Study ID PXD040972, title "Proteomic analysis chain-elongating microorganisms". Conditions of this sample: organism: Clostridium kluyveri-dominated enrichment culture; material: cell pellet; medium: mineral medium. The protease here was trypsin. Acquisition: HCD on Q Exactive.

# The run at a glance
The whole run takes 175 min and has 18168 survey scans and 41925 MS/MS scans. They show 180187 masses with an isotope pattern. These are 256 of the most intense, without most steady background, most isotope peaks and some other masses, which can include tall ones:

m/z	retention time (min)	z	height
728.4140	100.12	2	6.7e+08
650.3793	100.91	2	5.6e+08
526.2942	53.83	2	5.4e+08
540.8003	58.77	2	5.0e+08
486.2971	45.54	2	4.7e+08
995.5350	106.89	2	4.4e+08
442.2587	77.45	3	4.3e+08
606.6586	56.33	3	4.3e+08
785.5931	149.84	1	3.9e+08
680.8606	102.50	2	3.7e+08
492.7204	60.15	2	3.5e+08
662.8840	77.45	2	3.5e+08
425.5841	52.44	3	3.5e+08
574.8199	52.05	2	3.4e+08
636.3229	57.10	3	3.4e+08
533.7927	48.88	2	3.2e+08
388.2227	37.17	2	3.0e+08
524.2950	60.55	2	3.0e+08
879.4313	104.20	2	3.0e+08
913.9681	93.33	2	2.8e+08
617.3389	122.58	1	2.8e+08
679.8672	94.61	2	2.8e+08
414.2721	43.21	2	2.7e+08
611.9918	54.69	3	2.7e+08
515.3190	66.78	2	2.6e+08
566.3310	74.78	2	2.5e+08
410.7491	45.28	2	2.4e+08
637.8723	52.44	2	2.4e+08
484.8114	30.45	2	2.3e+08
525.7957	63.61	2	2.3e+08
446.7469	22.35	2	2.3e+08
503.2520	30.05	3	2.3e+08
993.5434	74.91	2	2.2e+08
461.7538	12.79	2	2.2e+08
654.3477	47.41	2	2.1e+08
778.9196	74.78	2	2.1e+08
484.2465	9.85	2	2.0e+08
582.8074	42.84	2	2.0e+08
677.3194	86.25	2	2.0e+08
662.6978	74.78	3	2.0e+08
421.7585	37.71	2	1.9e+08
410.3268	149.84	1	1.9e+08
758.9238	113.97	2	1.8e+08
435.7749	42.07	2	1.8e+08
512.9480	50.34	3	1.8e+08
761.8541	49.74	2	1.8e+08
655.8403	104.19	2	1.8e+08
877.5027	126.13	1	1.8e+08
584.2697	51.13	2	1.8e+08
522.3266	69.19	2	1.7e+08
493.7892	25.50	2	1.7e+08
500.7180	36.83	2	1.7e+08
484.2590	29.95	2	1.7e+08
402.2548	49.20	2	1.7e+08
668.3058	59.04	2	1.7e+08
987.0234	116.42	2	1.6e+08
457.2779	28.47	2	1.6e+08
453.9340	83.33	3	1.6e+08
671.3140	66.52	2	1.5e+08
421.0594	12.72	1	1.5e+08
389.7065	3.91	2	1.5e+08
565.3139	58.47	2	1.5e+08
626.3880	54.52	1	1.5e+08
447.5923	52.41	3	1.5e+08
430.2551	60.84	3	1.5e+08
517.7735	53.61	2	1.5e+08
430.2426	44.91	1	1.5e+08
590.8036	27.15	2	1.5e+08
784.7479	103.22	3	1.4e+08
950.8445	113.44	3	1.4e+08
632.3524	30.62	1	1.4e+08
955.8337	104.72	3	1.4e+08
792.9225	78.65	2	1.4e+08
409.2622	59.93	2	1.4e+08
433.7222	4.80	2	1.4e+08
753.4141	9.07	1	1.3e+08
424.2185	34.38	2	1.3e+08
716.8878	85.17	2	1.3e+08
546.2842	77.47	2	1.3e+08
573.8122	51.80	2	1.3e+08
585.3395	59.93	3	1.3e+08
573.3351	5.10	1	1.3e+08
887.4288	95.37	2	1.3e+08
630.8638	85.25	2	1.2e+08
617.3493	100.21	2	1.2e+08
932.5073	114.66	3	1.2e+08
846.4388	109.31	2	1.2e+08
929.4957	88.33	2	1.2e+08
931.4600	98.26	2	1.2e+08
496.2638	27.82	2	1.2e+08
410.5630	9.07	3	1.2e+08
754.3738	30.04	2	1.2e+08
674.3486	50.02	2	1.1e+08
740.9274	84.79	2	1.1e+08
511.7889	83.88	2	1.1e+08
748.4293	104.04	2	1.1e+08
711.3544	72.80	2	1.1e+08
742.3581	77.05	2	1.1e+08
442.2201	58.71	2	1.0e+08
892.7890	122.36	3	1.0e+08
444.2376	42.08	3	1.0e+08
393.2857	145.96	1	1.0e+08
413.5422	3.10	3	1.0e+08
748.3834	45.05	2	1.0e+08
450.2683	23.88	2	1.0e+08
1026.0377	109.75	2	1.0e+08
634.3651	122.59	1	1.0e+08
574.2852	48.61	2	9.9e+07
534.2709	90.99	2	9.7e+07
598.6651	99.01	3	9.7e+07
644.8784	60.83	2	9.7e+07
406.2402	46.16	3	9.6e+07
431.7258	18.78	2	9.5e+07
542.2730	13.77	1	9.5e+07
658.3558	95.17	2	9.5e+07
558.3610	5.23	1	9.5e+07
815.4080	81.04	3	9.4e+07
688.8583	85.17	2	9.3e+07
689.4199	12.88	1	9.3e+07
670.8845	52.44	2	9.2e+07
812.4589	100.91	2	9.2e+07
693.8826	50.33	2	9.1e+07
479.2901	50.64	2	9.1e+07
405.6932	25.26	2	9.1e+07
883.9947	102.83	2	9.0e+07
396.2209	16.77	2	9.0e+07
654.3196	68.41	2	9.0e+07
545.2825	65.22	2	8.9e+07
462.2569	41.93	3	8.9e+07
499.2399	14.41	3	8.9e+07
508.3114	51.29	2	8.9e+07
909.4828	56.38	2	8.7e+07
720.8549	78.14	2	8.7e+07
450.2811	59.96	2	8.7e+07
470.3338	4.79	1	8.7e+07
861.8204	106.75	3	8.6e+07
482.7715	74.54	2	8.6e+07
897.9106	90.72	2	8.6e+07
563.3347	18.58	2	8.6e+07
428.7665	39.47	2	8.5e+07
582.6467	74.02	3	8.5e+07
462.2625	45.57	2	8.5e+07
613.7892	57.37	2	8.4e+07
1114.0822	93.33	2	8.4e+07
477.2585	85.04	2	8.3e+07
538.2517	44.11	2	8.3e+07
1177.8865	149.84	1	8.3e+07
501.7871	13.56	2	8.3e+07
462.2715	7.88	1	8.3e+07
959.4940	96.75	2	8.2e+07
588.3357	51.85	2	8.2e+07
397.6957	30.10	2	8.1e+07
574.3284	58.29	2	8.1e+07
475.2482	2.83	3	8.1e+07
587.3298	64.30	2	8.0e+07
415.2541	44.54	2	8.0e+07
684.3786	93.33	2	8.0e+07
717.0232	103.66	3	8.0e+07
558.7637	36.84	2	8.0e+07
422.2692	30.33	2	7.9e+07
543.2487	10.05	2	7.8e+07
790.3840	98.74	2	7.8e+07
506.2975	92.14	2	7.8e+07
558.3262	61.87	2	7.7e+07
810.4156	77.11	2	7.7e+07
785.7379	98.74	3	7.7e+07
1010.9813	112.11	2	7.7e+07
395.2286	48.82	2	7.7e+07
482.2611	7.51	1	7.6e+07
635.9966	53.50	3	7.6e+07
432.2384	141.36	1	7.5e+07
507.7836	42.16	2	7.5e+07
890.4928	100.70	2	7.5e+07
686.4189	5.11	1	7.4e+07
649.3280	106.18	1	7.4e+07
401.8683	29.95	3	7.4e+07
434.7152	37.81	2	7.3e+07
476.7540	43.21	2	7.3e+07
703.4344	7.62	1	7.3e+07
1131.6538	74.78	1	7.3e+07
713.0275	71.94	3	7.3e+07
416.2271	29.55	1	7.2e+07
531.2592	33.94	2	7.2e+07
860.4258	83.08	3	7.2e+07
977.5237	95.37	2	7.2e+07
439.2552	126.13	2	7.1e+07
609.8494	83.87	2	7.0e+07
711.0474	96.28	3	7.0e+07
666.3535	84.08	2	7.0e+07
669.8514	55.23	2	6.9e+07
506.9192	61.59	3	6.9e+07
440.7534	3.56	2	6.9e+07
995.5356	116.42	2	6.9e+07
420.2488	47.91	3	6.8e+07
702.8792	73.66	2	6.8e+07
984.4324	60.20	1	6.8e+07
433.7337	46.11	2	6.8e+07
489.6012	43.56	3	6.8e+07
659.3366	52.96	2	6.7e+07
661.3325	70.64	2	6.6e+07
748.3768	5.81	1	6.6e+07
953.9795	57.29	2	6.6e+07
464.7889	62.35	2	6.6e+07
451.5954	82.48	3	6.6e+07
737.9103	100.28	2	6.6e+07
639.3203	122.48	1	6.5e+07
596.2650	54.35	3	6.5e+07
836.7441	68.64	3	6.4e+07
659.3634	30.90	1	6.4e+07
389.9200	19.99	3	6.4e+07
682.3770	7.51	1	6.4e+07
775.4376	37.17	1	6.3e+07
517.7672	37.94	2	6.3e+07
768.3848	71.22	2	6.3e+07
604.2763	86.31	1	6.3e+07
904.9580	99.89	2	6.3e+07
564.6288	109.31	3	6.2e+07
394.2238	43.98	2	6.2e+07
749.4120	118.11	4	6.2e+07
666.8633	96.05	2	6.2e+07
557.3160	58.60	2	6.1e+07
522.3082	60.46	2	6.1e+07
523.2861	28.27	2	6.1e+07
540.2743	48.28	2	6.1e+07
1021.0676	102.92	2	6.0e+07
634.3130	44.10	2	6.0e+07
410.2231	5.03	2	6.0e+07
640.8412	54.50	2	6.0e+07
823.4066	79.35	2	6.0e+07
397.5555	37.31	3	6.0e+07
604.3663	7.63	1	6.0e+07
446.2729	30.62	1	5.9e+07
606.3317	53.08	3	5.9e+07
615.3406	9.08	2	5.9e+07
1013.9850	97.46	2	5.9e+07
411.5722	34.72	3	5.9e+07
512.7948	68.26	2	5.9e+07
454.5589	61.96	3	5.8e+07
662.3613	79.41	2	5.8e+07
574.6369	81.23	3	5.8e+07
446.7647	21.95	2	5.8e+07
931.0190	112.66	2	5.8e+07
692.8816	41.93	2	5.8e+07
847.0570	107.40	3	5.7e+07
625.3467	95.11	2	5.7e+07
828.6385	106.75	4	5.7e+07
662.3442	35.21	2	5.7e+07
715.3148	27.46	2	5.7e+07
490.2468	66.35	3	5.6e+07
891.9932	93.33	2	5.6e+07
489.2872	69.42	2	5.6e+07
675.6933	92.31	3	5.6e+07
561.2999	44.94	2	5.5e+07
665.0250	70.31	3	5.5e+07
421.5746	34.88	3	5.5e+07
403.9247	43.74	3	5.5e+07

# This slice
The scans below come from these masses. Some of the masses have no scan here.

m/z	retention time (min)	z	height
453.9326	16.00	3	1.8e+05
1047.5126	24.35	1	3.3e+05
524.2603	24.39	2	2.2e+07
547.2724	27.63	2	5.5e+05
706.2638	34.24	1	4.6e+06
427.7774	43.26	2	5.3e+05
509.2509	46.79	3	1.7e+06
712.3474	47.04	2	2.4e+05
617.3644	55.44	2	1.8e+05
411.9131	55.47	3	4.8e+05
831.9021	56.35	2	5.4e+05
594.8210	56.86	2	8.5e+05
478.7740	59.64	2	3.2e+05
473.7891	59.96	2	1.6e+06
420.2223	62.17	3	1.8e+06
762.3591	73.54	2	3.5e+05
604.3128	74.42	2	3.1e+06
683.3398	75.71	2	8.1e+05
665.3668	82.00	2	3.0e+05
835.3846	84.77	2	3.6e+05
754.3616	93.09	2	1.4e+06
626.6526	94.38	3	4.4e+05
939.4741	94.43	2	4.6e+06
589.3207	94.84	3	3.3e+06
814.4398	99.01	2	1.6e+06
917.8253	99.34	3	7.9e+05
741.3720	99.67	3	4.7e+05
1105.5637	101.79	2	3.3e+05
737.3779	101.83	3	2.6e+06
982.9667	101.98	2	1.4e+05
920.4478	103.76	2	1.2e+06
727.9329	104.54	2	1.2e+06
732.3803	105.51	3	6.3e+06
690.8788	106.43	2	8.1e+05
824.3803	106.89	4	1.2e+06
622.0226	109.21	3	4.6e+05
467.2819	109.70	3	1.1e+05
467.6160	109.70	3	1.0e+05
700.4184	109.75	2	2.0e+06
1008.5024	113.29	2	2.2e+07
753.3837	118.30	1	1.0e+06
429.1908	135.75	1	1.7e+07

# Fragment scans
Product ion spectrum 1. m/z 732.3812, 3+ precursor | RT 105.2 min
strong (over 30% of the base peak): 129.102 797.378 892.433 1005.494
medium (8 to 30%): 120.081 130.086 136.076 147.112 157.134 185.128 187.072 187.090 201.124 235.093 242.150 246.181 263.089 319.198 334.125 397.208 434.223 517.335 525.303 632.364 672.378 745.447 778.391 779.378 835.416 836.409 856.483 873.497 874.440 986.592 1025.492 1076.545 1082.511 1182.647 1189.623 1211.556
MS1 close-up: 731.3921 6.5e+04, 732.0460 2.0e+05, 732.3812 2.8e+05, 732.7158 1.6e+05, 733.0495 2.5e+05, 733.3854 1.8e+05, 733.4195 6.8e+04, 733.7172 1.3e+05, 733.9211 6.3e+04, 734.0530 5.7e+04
Best match: MMAFKPDALIALGGGSSIDATK at M+1
Posterior probability: 0.99
Interpreted peaks: Imm-F 120.081, y1-H2O 129.102, y1-NH3 130.086, y1 147.112, int(AL-CO) 157.134, int(AL) 185.128, int(DA) 187.072, int(SI) 201.124, a2 235.093, int(ALG) 242.150, b2 263.089, y3 319.198, b3 334.125, int(PDAL) 397.208, y4 434.223, y8 778.391, y9 835.416, y10-H2O 874.440, y10 892.433, b9 1005.494, y12 1076.545, b11 1189.623

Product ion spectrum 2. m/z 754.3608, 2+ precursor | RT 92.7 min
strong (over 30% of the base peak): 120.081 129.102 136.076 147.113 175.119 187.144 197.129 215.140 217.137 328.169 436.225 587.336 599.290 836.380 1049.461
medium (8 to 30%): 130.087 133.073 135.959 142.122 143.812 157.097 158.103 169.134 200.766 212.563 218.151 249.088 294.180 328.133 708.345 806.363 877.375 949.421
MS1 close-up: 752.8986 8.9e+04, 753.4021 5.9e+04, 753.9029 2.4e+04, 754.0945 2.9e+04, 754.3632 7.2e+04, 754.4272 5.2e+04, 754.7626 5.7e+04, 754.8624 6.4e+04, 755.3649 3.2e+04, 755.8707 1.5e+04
Best match: ITMLTAYDYSMAK
Posterior probability: 0.99
Interpreted peaks: y1-H2O 129.102, y1-NH3 130.087, Imm-Y 136.076, y1 147.113, a2 187.144, b2-H2O 197.129, b2 215.140, y2 218.151, b3-H2O 328.169, y4 436.225, y5 599.290, y7 877.375, y9 1049.461

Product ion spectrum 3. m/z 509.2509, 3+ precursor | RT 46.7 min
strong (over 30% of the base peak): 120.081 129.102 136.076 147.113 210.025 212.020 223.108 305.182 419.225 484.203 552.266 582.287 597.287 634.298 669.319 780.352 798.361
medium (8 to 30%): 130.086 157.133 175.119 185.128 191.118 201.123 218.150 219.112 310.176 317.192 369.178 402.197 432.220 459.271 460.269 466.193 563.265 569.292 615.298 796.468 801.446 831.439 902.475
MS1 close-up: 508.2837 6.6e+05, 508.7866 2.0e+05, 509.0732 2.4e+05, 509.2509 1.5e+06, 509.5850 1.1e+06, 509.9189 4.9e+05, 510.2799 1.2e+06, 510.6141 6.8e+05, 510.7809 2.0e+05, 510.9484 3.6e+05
Best match: EEKDLLESYNSAK
Posterior probability: 0.99
Interpreted peaks: y1-H2O 129.102, y1-NH3 130.086, Imm-Y 136.076, y1 147.113, y2-NH3 201.123, y2 218.150, y3 305.182, b3-H2O 369.178, y4-NH3 402.197, y4 419.225, b4-H2O 484.203, y5 582.287, b5-H2O 597.287, b5 615.298, y6 669.319, y7-H2O 780.352, y7 798.361

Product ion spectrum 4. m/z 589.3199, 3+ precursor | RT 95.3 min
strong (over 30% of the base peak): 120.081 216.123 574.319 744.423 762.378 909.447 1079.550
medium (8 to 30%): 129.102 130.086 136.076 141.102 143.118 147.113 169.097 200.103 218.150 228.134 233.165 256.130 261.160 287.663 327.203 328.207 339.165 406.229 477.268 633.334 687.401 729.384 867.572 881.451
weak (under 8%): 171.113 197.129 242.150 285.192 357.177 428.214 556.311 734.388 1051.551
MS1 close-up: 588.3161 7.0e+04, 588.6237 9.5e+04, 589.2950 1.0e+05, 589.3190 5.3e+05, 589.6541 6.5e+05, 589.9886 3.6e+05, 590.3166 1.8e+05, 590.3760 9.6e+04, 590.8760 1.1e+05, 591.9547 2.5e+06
Best match: YREIAEFLGLPASTAK
Posterior probability: 0.99
Interpreted peaks: Imm-F 120.081, y1-H2O 129.102, y1-NH3 130.086, Imm-Y 136.076, int(PA-CO) 141.102, int(LG-CO) 143.118, y1 147.113, int(PA) 169.097, int(LG) 171.113, y2 218.150, int(FL-CO) 233.165, int(PAS) 256.130, int(FL) 261.160, y6^2+ 287.663, int(PAST) 357.177, y4 406.229, int(PASTA) 428.214, y5 477.268, y6-H2O 556.311, y6 574.319, b5 633.334, y7 687.401, y8 744.423, b6 762.378, a7 881.451, b7 909.447, a9 1051.551, b9 1079.550

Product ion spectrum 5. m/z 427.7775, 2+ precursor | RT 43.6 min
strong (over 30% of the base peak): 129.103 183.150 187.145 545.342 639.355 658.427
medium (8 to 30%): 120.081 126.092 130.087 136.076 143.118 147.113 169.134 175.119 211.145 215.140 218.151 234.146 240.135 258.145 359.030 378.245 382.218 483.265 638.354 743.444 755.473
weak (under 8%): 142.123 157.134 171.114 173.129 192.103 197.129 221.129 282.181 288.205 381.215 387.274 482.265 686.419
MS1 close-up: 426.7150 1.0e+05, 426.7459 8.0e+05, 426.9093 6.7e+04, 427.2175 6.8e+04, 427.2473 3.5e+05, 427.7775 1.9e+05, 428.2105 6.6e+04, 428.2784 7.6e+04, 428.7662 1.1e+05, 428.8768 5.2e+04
Best match: VPLGTVIR
Posterior probability: 0.95
Interpreted peaks: a2 169.134, y1 175.119, b2 197.129, int(GTV-H2O) 240.135, int(GTV) 258.145, y2 288.205, y7^2+ 378.245, y3 387.274, y5 545.342, y6 658.427, y7 755.473

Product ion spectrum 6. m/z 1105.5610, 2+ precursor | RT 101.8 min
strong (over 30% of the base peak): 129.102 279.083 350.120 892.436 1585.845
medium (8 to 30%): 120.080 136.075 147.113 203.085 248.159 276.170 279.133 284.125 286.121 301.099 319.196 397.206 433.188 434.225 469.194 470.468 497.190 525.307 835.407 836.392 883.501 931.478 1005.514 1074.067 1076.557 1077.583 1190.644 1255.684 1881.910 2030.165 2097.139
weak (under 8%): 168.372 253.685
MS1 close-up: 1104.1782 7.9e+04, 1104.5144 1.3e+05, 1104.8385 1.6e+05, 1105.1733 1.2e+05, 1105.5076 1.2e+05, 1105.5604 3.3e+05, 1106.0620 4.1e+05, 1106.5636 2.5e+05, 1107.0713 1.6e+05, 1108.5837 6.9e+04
Best match: M(+15.99)MAFKPDALIALGGGSSIDATK
Posterior probability: 0.90
Other possibilities: MM(+15.99)AFKPDALIALGGGSSIDATK, 0.10
The peaks do not settle the modification site.
Interpreted peaks under the best match: Imm-F 120.080, y1-H2O 129.102, y1 147.113, int(MA) 203.085, y2 248.159, int(FK) 276.170, b2 279.083, int(PDA) 284.125, b3-CH4SO 286.121, y3 319.196, b3 350.120, int(PDAL) 397.206, b4-CH4SO 433.188, y4 434.225, a4 469.194, b4 497.190, y9 835.407, y10 892.436, y11 1005.514, y12 1076.557, y17 1585.845

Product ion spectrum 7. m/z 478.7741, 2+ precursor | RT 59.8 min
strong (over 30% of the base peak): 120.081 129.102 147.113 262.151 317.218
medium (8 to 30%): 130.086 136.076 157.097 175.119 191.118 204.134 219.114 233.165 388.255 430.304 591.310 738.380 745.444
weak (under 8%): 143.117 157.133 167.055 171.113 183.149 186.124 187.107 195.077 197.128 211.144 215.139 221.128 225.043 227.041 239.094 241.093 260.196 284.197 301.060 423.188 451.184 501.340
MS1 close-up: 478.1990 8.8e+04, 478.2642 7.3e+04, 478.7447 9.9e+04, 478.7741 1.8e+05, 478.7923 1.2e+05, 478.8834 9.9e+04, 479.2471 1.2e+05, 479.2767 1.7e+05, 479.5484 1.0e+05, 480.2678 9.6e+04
Best match: NPSDILGIK
Posterior probability: 0.99
Interpreted peaks: y1-H2O 129.102, y1-NH3 130.086, y1 147.113, b2-NH3 195.077, y2 260.196, int(ILG) 284.197, y3 317.218, y4 430.304, y7 745.444

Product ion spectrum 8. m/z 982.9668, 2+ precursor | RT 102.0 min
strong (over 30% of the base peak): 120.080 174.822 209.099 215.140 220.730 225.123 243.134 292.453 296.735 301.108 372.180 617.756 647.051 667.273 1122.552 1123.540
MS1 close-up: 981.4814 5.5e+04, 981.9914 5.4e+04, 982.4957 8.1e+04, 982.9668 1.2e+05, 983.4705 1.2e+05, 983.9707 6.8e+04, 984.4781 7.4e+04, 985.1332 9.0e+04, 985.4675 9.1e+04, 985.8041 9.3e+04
Best match: ELEMPSGVVTAAIC(+57.02)SESGK
Posterior probability: 0.60
Other possibilities: anything else, 0.40
Interpreted peaks: a2 215.140, b2-H2O 225.123, b2 243.134, b3 372.180, y6 667.273, y11 1122.552

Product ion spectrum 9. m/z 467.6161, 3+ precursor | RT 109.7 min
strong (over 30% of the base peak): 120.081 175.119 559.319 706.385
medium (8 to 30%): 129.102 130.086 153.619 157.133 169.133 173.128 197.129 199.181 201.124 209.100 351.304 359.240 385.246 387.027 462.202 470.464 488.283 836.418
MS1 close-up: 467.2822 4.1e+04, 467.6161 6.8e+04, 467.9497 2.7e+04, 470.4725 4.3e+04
Best match: ILSIAPVFAEAIR at M+1
Posterior probability: 0.90
Interpreted peaks: Imm-F 120.081, int(PV-CO) 169.133, int(LS-CO) 173.128, y1 175.119, int(PV) 197.129, a2 199.181, int(LS) 201.124, y3 359.240, int(LSIA) 385.246, y4 488.283, y5 559.319, y6 706.385

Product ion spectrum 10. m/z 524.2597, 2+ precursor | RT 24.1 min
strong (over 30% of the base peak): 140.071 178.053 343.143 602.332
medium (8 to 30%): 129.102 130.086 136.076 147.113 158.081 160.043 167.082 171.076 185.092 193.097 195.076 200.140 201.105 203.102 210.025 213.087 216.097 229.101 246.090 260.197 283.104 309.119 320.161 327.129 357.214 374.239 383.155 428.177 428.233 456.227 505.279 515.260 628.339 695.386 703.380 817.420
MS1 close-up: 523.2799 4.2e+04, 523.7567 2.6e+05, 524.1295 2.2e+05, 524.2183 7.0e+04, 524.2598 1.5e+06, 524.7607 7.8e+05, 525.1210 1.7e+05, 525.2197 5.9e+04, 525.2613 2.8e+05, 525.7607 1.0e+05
Best match: ETNTPMNIK
Posterior probability: 0.99
Interpreted peaks: y1-H2O 129.102, y1-NH3 130.086, y1 147.113, a2 203.102, b2-H2O 213.087, y2 260.197, b3-H2O 327.129, int(PMN) 343.143, y3-NH3 357.214, y3 374.239, b4-H2O 428.177, int(PMNI) 456.227, y4 505.279, parent-H2O^2+ 515.260, y5 602.332, y6 703.380, y7 817.420

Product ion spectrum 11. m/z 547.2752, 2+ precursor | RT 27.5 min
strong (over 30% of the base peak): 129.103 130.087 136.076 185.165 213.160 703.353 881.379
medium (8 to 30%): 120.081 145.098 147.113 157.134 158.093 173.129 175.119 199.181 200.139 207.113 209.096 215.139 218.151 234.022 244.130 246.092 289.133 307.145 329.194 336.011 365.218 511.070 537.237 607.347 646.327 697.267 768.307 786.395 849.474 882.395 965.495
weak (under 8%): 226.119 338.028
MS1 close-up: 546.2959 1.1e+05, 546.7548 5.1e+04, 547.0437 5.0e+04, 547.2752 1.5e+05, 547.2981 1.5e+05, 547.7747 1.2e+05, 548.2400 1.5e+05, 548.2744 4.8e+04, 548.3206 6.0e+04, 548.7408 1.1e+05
Best match: VILAC(+57.02)TEC(+57.02)K
Posterior probability: 0.99
Interpreted peaks: y1-H2O 129.103, y1-NH3 130.087, y1 147.113, a2 185.165, b2 213.160, y2-H2O 289.133, y2 307.145, y4 537.237, y5 697.267, y6 768.307, y7 881.379

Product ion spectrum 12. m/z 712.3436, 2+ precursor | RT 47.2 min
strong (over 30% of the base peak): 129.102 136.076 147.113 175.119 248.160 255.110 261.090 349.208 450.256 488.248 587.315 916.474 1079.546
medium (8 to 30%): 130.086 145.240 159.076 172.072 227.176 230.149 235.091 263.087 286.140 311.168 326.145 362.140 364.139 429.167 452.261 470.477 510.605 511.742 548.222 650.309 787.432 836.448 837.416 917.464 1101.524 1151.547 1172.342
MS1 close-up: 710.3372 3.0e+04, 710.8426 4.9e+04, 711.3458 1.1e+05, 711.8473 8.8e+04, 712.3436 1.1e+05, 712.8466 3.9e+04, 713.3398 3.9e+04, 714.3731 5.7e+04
Best match: NGTAYETVVPSER at M+1
Posterior probability: 0.99
Interpreted peaks: Imm-Y 136.076, int(GT) 159.076, b2 172.072, y1 175.119, b3-H2O 255.110, b4-H2O 326.145, y4 488.248, y5 587.315, y7 787.432, y8 916.474, y9 1079.546, b11-H2O 1101.524

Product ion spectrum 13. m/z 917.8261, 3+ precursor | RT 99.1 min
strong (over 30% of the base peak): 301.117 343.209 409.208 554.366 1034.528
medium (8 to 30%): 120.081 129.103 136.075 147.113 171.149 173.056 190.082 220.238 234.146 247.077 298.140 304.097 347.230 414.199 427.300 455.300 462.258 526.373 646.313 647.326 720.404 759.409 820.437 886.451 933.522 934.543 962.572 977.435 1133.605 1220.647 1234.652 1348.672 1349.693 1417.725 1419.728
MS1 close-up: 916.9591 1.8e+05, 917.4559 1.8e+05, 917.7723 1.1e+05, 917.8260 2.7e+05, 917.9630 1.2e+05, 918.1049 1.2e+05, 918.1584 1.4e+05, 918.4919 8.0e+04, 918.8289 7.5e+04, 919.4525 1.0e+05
Best match: KGIGVVPPVDPNNQDTSVLTGSIDISK at M+1
Posterior probability: 0.85
Other possibilities: anything else, 0.15
Interpreted peaks: y1-H2O 129.103, y1 147.113, y2 234.146, y3 347.230, int(PPVD) 409.208, a5 427.300, b5 455.300, y4 462.258, a6 526.373, b6 554.366, y8 820.437, y17-NH3^2+ 886.451, y9 933.522, b10 962.572

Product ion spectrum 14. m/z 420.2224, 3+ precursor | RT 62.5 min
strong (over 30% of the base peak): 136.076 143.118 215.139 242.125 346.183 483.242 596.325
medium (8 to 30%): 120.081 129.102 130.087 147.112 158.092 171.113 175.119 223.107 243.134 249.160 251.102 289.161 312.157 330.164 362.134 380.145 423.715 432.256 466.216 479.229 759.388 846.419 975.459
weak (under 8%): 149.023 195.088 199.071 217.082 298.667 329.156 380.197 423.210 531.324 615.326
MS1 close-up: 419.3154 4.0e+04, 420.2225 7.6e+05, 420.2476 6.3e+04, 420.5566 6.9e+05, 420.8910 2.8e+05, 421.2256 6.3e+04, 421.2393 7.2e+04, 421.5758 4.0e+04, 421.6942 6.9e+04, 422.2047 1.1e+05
Best match: GLIESYIHGGGR
Posterior probability: 0.99
Interpreted peaks: Imm-Y 136.076, a2 143.118, y1-NH3 158.092, b2 171.113, y1 175.119, int(HG) 195.088, int(ES-H2O) 199.071, int(IE-CO) 215.139, int(ES) 217.082, int(SY-CO) 223.107, y5^2+ 242.125, int(IE) 243.134, int(SY) 251.102, y3 289.161, y6^2+ 298.667, int(IES-H2O) 312.157, y4-NH3 329.156, int(IES) 330.164, y4 346.183, int(ESY-H2O) 362.134, int(ESY) 380.145, y7^2+ 380.197, y8^2+ 423.715, y5-NH3 466.216, y9-H2O^2+ 479.229, y5 483.242, y6 596.325, y7 759.388, y8 846.419, y9 975.459

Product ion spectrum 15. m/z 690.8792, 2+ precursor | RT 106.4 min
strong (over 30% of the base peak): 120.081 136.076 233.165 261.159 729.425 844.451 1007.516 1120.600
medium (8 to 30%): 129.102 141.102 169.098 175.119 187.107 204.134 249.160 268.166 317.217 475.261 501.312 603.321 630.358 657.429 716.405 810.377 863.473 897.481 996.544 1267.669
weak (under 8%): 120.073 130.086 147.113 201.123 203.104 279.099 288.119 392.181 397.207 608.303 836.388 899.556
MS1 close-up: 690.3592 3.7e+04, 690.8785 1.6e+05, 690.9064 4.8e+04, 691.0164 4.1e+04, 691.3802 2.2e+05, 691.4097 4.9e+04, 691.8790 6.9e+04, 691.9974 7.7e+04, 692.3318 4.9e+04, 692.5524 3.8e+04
Best match: IFIYN(+0.98)VENVIR
Posterior probability: 0.99
Interpreted peaks: Imm-F 120.081, Imm-Y 136.076, y1 175.119, a2 233.165, b2 261.159, int(YN(+0.98)) 279.099, int(IYN(+0.98)) 392.181, y4 501.312, y5 630.358, y6 729.425, y7 844.451, y8 1007.516, y9 1120.600, y10 1267.669

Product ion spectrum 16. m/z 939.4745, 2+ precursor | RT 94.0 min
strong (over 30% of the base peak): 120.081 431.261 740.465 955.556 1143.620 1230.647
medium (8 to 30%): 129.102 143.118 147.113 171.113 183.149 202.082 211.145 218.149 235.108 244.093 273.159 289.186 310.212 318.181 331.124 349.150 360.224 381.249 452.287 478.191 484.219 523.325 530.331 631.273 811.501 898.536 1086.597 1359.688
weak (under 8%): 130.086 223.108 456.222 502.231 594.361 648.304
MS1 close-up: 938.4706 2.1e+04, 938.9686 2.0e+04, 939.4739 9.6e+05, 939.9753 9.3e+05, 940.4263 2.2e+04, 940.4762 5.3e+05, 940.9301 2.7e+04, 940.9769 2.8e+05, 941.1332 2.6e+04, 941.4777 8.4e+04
Best match: GLFSNESGMGSAPIVAAAAK
Posterior probability: 0.99
Interpreted peaks: Imm-F 120.081, y1-H2O 129.102, y1-NH3 130.086, a2 143.118, y1 147.113, b2 171.113, int(PI-CO) 183.149, int(SN) 202.082, int(PI) 211.145, y2 218.149, int(FS) 235.108, int(NE) 244.093, y3 289.186, int(PIV) 310.212, b3 318.181, int(SNE) 331.124, int(FSN) 349.150, y4 360.224, int(APIV) 381.249, y5 431.261, int(PIVAA) 452.287, int(FSNE) 478.191, b5-NH3 502.231, int(PIVAAA) 523.325, y6 530.331, b6-NH3 631.273, b6 648.304, y8 740.465, y9 811.501, y10 898.536, y11 955.556, y12 1086.597, y13 1143.620, y14 1230.647, y15 1359.688

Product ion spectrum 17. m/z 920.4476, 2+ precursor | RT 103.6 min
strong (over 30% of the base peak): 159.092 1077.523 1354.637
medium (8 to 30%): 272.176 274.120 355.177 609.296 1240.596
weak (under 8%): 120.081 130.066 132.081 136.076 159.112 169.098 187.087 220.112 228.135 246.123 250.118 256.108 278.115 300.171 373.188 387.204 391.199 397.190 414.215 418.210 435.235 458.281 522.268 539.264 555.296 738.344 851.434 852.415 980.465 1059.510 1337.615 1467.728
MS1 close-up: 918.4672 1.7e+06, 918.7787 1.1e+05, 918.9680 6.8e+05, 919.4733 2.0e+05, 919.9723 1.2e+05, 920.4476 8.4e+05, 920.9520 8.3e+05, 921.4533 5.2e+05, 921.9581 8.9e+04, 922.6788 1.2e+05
Best match: VSWINYPELESSPYR
Posterior probability: 0.99
Interpreted peaks: Imm-Y 136.076, Imm-W 159.092, a2 159.112, b2-H2O 169.098, int(IN) 228.135, int(SW-CO) 246.123, int(NY-CO) 250.118, int(SW-H2O) 256.108, int(WI-CO) 272.176, int(SW) 274.120, int(NY) 278.115, int(WI) 300.171, b3-H2O 355.177, b3 373.188, int(SWI) 387.204, int(INY) 391.199, int(WIN) 414.215, y3-NH3 418.210, y3 435.235, y4 522.268, y9^2+ 539.264, y5 609.296, y6 738.344, y7 851.434, y8 980.465, y9-H2O 1059.510, y9 1077.523, y10 1240.596, y11-NH3 1337.615, y11 1354.637, y12 1467.728

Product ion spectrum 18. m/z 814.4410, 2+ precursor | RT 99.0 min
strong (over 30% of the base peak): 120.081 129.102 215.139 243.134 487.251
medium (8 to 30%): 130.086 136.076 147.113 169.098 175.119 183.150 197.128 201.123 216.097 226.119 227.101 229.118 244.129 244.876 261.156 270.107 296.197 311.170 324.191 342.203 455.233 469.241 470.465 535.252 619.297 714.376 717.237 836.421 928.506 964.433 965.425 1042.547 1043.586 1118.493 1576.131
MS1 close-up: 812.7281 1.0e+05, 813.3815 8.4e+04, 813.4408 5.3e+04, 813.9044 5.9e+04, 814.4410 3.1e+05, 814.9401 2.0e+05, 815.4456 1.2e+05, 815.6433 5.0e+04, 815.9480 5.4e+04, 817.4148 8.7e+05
Best match: ELVMLNTINLPENK
Posterior probability: 0.99
Interpreted peaks: y1-H2O 129.102, y1-NH3 130.086, y1 147.113, a2 215.139, int(NT) 216.097, int(PE) 227.101, b2 243.134, y2-NH3 244.129, y2 261.156, b3-H2O 324.191, b3 342.203, b4-H2O 455.233, y4-H2O 469.241, y4 487.251, y6 714.376, y8 928.506, y9 1042.547

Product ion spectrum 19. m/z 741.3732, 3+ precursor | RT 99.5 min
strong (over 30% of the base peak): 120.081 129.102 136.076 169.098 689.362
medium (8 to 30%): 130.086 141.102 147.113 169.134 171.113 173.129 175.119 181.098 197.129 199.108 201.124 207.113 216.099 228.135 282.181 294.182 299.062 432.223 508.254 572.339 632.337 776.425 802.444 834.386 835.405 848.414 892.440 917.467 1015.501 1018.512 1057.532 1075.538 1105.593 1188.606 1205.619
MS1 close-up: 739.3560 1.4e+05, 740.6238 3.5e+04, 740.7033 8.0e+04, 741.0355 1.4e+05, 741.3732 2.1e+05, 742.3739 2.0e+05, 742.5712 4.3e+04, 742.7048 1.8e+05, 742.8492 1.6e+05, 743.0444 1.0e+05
Best match: MPSAVGYQPTLGTDLGSLQER at M+2
Posterior probability: 0.99
Interpreted peaks: Imm-Y 136.076, int(AV) 171.113, int(SL-CO) 173.129, y1 175.119, int(PT-H2O) 181.098, int(PT) 199.108, int(SL) 201.124, int(AVG) 228.135, y3 432.223, y5 632.337, y6 689.362, y7 802.444, b8 834.386, y8 917.467, y9 1018.512, y10-H2O 1057.532, y10 1075.538, y11 1188.606

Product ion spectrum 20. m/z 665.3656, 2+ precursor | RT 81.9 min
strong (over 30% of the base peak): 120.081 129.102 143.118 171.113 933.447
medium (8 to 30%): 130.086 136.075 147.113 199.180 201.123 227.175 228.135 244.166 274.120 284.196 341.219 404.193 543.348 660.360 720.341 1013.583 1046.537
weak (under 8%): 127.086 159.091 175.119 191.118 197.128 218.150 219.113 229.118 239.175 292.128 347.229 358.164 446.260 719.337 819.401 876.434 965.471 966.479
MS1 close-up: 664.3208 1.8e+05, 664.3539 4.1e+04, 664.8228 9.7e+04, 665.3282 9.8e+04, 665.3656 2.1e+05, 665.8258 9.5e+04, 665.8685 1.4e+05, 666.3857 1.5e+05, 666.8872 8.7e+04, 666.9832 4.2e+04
Best match: AVLLGSEVDDLAK
Posterior probability: 0.99
Interpreted peaks: y1-H2O 129.102, y1-NH3 130.086, a2 143.118, y1 147.113, b2 171.113, y2-NH3 201.123, y2 218.150, b3 284.196, y4 446.260, y6 660.360, y8 876.434, y9 933.447, y10 1046.537

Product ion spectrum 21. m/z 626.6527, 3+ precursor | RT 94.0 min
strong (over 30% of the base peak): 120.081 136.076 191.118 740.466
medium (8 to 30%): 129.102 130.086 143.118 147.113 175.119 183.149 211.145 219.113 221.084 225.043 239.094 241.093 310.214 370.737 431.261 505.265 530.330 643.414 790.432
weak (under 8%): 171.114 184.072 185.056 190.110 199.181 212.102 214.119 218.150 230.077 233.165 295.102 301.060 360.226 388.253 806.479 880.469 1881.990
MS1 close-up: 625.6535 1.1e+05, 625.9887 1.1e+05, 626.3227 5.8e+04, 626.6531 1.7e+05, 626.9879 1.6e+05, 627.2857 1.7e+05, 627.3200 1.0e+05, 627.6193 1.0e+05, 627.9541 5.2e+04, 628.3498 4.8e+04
The same neutral mass as scan 16, in a different charge state and at about the same time. Recurring here: scan 16's b2, y1, y2, y4, y5, y6 and y8.
Best match: GLFSNESGMGSAPIVAAAAK
Posterior probability: 0.90
Interpreted peaks: Imm-F 120.081, y1-H2O 129.102, y1-NH3 130.086, a2 143.118, y1 147.113, b2 171.114, int(PI-CO) 183.149, int(PI) 211.145, int(AAA) 214.119, y2 218.150, int(PIV) 310.214, y4 360.226, y8^2+ 370.737, y5 431.261, y6 530.330, y7 643.414, y8 740.466

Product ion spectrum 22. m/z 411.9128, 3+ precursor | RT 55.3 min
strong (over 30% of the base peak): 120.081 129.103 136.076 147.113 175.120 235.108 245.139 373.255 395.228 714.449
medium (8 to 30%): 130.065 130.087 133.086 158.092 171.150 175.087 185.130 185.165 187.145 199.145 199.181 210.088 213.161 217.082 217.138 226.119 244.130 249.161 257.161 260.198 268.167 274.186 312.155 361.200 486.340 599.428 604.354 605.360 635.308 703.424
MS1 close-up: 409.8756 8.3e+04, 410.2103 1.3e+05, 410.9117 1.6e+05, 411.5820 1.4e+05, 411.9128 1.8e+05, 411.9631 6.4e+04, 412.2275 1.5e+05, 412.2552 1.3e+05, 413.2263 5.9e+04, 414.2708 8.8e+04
Best match: LYDKDIIVVR
Posterior probability: 0.99
Interpreted peaks: Imm-Y 136.076, y1-NH3 158.092, y1 175.120, a2 249.161, y2-NH3 257.161, y2 274.186, y3 373.255, y4 486.340, y5 599.428, b5 635.308, y6 714.449

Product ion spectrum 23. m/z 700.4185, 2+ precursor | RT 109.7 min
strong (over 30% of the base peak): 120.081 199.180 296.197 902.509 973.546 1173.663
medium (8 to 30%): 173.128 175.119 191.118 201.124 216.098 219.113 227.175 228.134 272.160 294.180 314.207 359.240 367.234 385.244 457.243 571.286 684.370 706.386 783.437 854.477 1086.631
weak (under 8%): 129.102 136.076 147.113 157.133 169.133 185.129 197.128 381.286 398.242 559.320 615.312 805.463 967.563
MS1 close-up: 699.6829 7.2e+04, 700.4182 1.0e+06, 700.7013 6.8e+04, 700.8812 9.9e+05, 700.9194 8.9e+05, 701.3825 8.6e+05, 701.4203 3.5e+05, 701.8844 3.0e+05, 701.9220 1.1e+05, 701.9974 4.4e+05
Best match: ILSIAPVFAEAIR
Posterior probability: 0.99
Interpreted peaks: Imm-F 120.081, int(IA-CO) 157.133, int(PV-CO) 169.133, int(LS-CO) 173.128, y1 175.119, int(IA) 185.129, int(PV) 197.128, a2 199.180, int(LS) 201.124, b2 227.175, int(SIA) 272.160, b3-H2O 296.197, b3 314.207, y3 359.240, int(LSIA) 385.244, y5 559.320, int(PVFAEA) 615.312, y6 706.386, y7 805.463, y8 902.509, y9 973.546, y10 1086.631, y11 1173.663
Probably co-isolated: FATNIAVLNYFK (2+), giving y1 147.113, b2 219.113, y2 294.180, y3 457.243, y4 571.286, y5 684.370, y6 783.437, y7 854.477, y8 967.563

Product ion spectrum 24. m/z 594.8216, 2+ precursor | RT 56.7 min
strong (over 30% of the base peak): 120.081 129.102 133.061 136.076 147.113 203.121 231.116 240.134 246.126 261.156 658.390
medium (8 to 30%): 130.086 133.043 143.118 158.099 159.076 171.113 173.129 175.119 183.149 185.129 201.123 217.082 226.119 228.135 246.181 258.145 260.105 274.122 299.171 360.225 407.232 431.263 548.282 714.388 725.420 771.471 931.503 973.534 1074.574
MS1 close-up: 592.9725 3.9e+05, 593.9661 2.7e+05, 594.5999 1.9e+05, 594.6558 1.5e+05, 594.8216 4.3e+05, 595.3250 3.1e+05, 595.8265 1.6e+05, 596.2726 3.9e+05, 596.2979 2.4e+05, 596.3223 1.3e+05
Best match: GTVC(+57.02)IGGLAVNK
Posterior probability: 0.99
Interpreted peaks: y1-H2O 129.102, y1-NH3 130.086, Imm-C(cam) 133.043, y1 147.113, b2 159.076, int(IGG) 228.135, b3-H2O 240.134, b3 258.145, y2 261.156, int(GGLA) 299.171, y3 360.225, y4 431.263, y7 658.390, y8 771.471, y9 931.503

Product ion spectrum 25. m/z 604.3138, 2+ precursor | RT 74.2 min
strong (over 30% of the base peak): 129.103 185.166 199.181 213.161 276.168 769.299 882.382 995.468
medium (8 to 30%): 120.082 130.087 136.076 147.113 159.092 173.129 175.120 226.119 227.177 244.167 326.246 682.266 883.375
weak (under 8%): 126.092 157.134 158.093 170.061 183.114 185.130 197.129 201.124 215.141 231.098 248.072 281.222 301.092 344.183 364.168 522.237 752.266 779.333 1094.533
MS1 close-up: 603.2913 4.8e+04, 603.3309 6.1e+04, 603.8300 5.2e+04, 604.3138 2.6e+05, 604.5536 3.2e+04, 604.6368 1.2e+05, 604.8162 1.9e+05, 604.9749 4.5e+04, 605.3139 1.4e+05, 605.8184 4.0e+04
Best match: LVILSC(+57.02)MDTR
Posterior probability: 0.99
Interpreted peaks: y1-NH3 158.093, int(LS-CO) 173.129, y1 175.120, int(LS-H2O) 183.114, a2 185.166, int(IL-CO) 199.181, int(LS) 201.124, b2 213.161, int(IL) 227.177, int(SC(+57.02)) 248.072, y2 276.168, b3 326.246, y4 522.237, y5 682.266, y6-NH3 752.266, y6 769.299, y7 882.382, y8 995.468, y9 1094.533

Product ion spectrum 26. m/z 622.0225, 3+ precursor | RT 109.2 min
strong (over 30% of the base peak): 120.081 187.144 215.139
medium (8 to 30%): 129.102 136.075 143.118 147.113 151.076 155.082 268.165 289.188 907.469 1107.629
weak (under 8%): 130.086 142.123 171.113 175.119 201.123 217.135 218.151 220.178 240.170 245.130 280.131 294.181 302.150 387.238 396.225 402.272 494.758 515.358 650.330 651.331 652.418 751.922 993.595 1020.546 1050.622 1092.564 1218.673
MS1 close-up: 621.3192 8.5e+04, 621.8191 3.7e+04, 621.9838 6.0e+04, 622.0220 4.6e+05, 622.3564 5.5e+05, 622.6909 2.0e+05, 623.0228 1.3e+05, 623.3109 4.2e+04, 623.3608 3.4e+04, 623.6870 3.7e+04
Best match: TIFPGIQGGPLMHIIAAK
Posterior probability: 0.99
Interpreted peaks: Imm-F 120.081, y1-H2O 129.102, y1-NH3 130.086, int(GI-CO) 143.118, y1 147.113, int(PG) 155.082, int(GI) 171.113, a2 187.144, y2-NH3 201.123, b2 215.139, int(FP-CO) 217.135, y2 218.151, int(FP) 245.130, int(PGI) 268.165, y3 289.188, int(FPG) 302.150, int(PGIQ) 396.225, y4 402.272, y5 515.358, y6 652.418, y15^2+ 751.922, y9 993.595, y10 1050.622, y11 1107.629, y12-NH3 1218.673

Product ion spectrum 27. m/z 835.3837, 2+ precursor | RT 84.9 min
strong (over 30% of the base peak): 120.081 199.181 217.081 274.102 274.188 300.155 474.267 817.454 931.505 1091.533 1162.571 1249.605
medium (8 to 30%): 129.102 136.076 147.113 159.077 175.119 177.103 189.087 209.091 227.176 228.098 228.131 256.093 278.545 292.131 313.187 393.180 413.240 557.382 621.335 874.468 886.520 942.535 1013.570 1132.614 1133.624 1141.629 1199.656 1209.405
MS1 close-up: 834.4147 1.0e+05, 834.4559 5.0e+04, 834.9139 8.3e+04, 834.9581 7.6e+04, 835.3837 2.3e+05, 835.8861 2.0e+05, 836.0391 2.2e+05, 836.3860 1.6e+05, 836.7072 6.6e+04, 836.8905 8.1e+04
Best match: SEGFSAC(+57.02)GGPVFAEVR
Posterior probability: 0.99
Interpreted peaks: Imm-F 120.081, int(SA) 159.077, y1 175.119, a2 189.087, b2 217.081, b3-H2O 256.093, b3 274.102, y2 274.188, int(GFS) 292.131, int(AEV) 300.155, y4 474.267, y5 621.335, y7 817.454, y8 874.468, y9 931.505, y10 1091.533, y11 1162.571, y12 1249.605

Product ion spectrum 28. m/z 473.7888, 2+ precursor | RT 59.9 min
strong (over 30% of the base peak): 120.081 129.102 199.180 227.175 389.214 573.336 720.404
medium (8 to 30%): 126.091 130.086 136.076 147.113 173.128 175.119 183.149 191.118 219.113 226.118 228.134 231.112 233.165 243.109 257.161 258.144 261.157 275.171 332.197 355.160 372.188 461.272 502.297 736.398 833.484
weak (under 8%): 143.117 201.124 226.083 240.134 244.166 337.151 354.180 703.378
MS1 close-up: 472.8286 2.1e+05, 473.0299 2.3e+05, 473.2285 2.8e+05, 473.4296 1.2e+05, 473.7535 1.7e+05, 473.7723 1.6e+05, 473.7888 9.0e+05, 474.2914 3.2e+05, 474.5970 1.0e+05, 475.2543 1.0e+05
Best match: ILFAINQK
Posterior probability: 0.99
Interpreted peaks: Imm-F 120.081, y1-H2O 129.102, y1-NH3 130.086, y1 147.113, int(FA-CO) 191.118, a2 199.180, int(FA) 219.113, b2 227.175, int(IN) 228.134, int(LF-CO) 233.165, int(NQ) 243.109, y2-H2O 257.161, y2-NH3 258.144, int(LF) 261.157, y2 275.171, int(LFA) 332.197, y3-NH3 372.188, y3 389.214, y4 502.297, y5 573.336, y6-NH3 703.378, y6 720.404, y7 833.484

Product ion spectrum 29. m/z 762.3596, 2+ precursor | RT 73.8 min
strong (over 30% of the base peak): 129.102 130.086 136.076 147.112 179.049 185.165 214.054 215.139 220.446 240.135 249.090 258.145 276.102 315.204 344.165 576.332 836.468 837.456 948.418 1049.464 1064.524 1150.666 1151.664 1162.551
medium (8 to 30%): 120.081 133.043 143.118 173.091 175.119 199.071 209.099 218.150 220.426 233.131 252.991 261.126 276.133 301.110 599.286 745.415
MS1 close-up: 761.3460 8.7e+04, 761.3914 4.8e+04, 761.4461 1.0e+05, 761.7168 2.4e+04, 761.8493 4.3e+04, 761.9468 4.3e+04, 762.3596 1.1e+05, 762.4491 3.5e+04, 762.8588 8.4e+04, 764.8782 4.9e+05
Relative to scan 2, the neutral mass is about 16.00 Da heavier. Shared peaks include scan 2's b2, y1, y2, y5 and y9.
Best match: ITM(+15.99)LTAYDYSMAK
Posterior probability: 0.99
Interpreted peaks: y1-H2O 129.102, y1-NH3 130.086, Imm-Y 136.076, y1 147.112, b2 215.139, y2 218.150, b3-H2O 344.165, y5 599.286, y8 948.418, y9 1049.464, y10 1162.551

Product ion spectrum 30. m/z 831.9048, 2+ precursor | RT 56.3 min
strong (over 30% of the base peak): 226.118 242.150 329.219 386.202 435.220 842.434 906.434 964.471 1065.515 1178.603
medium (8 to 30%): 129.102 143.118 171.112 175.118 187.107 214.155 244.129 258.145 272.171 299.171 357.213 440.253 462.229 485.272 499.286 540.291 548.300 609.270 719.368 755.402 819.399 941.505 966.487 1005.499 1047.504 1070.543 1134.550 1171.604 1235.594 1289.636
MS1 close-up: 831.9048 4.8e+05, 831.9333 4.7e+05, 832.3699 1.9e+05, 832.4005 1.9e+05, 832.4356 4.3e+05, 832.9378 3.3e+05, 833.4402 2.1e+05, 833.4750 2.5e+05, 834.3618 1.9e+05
Best match: ADIQTEVSPIM(+15.99)GTER
Posterior probability: 0.99
Interpreted peaks: y1 175.118, y4 462.229, y5 609.270, y7-CH4SO 755.402, y7 819.399, y8-CH4SO 842.434, y8 906.434, y9-CH4SO 941.505, y9 1005.499, y10-CH4SO 1070.543, y10 1134.550, y11 1235.594

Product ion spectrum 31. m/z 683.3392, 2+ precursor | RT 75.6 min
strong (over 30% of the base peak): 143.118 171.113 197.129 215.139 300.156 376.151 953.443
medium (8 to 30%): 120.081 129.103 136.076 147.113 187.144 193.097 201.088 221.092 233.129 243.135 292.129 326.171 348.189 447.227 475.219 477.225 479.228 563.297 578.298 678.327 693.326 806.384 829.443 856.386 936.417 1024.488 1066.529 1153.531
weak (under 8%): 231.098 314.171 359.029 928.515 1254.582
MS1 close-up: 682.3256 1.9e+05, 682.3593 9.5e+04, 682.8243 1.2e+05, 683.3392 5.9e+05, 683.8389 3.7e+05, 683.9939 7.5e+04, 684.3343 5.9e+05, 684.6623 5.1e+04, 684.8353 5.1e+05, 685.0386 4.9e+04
Best match: VAELPYDVMNSK
Posterior probability: 0.99
Interpreted peaks: y1-H2O 129.103, Imm-Y 136.076, a2 143.118, y1 147.113, b2 171.113, int(AE) 201.088, int(EL-CO) 215.139, int(EL) 243.135, b3 300.156, int(AEL) 314.171, y3 348.189, int(PYD) 376.151, int(PYDV) 475.219, y8^2+ 477.225, y4 479.228, y5 578.298, y6 693.326, y7 856.386, y8-NH3 936.417, y8 953.443, y9 1066.529

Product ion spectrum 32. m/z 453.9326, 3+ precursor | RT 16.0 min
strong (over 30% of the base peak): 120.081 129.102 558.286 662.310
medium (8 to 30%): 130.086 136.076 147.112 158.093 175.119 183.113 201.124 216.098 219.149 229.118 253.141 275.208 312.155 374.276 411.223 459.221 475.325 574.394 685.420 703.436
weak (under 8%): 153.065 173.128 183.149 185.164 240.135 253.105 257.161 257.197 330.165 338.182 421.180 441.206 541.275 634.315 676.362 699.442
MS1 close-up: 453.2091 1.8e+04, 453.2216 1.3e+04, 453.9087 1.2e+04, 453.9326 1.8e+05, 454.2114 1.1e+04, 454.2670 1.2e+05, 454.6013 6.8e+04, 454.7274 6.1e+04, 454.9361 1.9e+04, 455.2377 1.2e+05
Best match: KQSDVVEVTVKK
Posterior probability: 0.99
Interpreted peaks: b2-H2O^2+ 120.081, y1-H2O 129.102, y1-NH3 130.086, y1 147.112, int(VT-CO) 173.128, int(VT-H2O) 183.113, int(VT) 201.124, int(QS) 216.098, int(VE) 229.118, b2-NH3 240.135, b2 257.161, y2-H2O 257.197, y2 275.208, int(EVT-H2O) 312.155, int(EVT) 330.165, y3 374.276, b4-H2O 441.206, b4 459.221, y4 475.325, b5 558.286, y5 574.394, y6-H2O 685.420, y6 703.436

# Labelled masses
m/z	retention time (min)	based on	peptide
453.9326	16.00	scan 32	KQSDVVEVTVKK
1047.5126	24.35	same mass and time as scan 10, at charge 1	ETNTPMNIK
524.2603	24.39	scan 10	ETNTPMNIK
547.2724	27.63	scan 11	VILAC(+57.02)TEC(+57.02)K
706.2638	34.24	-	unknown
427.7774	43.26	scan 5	VPLGTVIR
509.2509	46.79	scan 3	EEKDLLESYNSAK
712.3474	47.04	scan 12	NGTAYETVVPSER at M+1
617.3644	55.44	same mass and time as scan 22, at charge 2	LYDKDIIVVR
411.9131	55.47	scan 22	LYDKDIIVVR
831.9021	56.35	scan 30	ADIQTEVSPIM(+15.99)GTER
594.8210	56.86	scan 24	GTVC(+57.02)IGGLAVNK
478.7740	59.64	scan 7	NPSDILGIK
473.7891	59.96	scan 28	ILFAINQK
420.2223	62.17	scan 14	GLIESYIHGGGR
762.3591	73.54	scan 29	ITM(+15.99)LTAYDYSMAK
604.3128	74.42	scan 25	LVILSC(+57.02)MDTR
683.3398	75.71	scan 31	VAELPYDVMNSK
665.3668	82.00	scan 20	AVLLGSEVDDLAK
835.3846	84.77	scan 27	SEGFSAC(+57.02)GGPVFAEVR
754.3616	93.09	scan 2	ITMLTAYDYSMAK
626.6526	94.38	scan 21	GLFSNESGMGSAPIVAAAAK
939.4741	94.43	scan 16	GLFSNESGMGSAPIVAAAAK
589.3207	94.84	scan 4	YREIAEFLGLPASTAK
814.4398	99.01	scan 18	ELVMLNTINLPENK
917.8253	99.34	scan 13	KGIGVVPPVDPNNQDTSVLTGSIDISK at M+1
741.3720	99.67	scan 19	MPSAVGYQPTLGTDLGSLQER at M+2
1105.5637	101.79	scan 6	M(+15.99)MAFKPDALIALGGGSSIDATK (site uncertain)
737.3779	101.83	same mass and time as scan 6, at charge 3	M(+15.99)MAFKPDALIALGGGSSIDATK (site uncertain)
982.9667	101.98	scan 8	ELEMPSGVVTAAIC(+57.02)SESGK (uncertain)
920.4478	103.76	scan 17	VSWINYPELESSPYR
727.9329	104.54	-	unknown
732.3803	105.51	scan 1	MMAFKPDALIALGGGSSIDATK at M+1
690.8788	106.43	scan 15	IFIYN(+0.98)VENVIR
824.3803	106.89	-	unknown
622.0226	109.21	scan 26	TIFPGIQGGPLMHIIAAK
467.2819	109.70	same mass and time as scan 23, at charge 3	ILSIAPVFAEAIR
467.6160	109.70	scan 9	ILSIAPVFAEAIR at M+1
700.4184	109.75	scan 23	ILSIAPVFAEAIR
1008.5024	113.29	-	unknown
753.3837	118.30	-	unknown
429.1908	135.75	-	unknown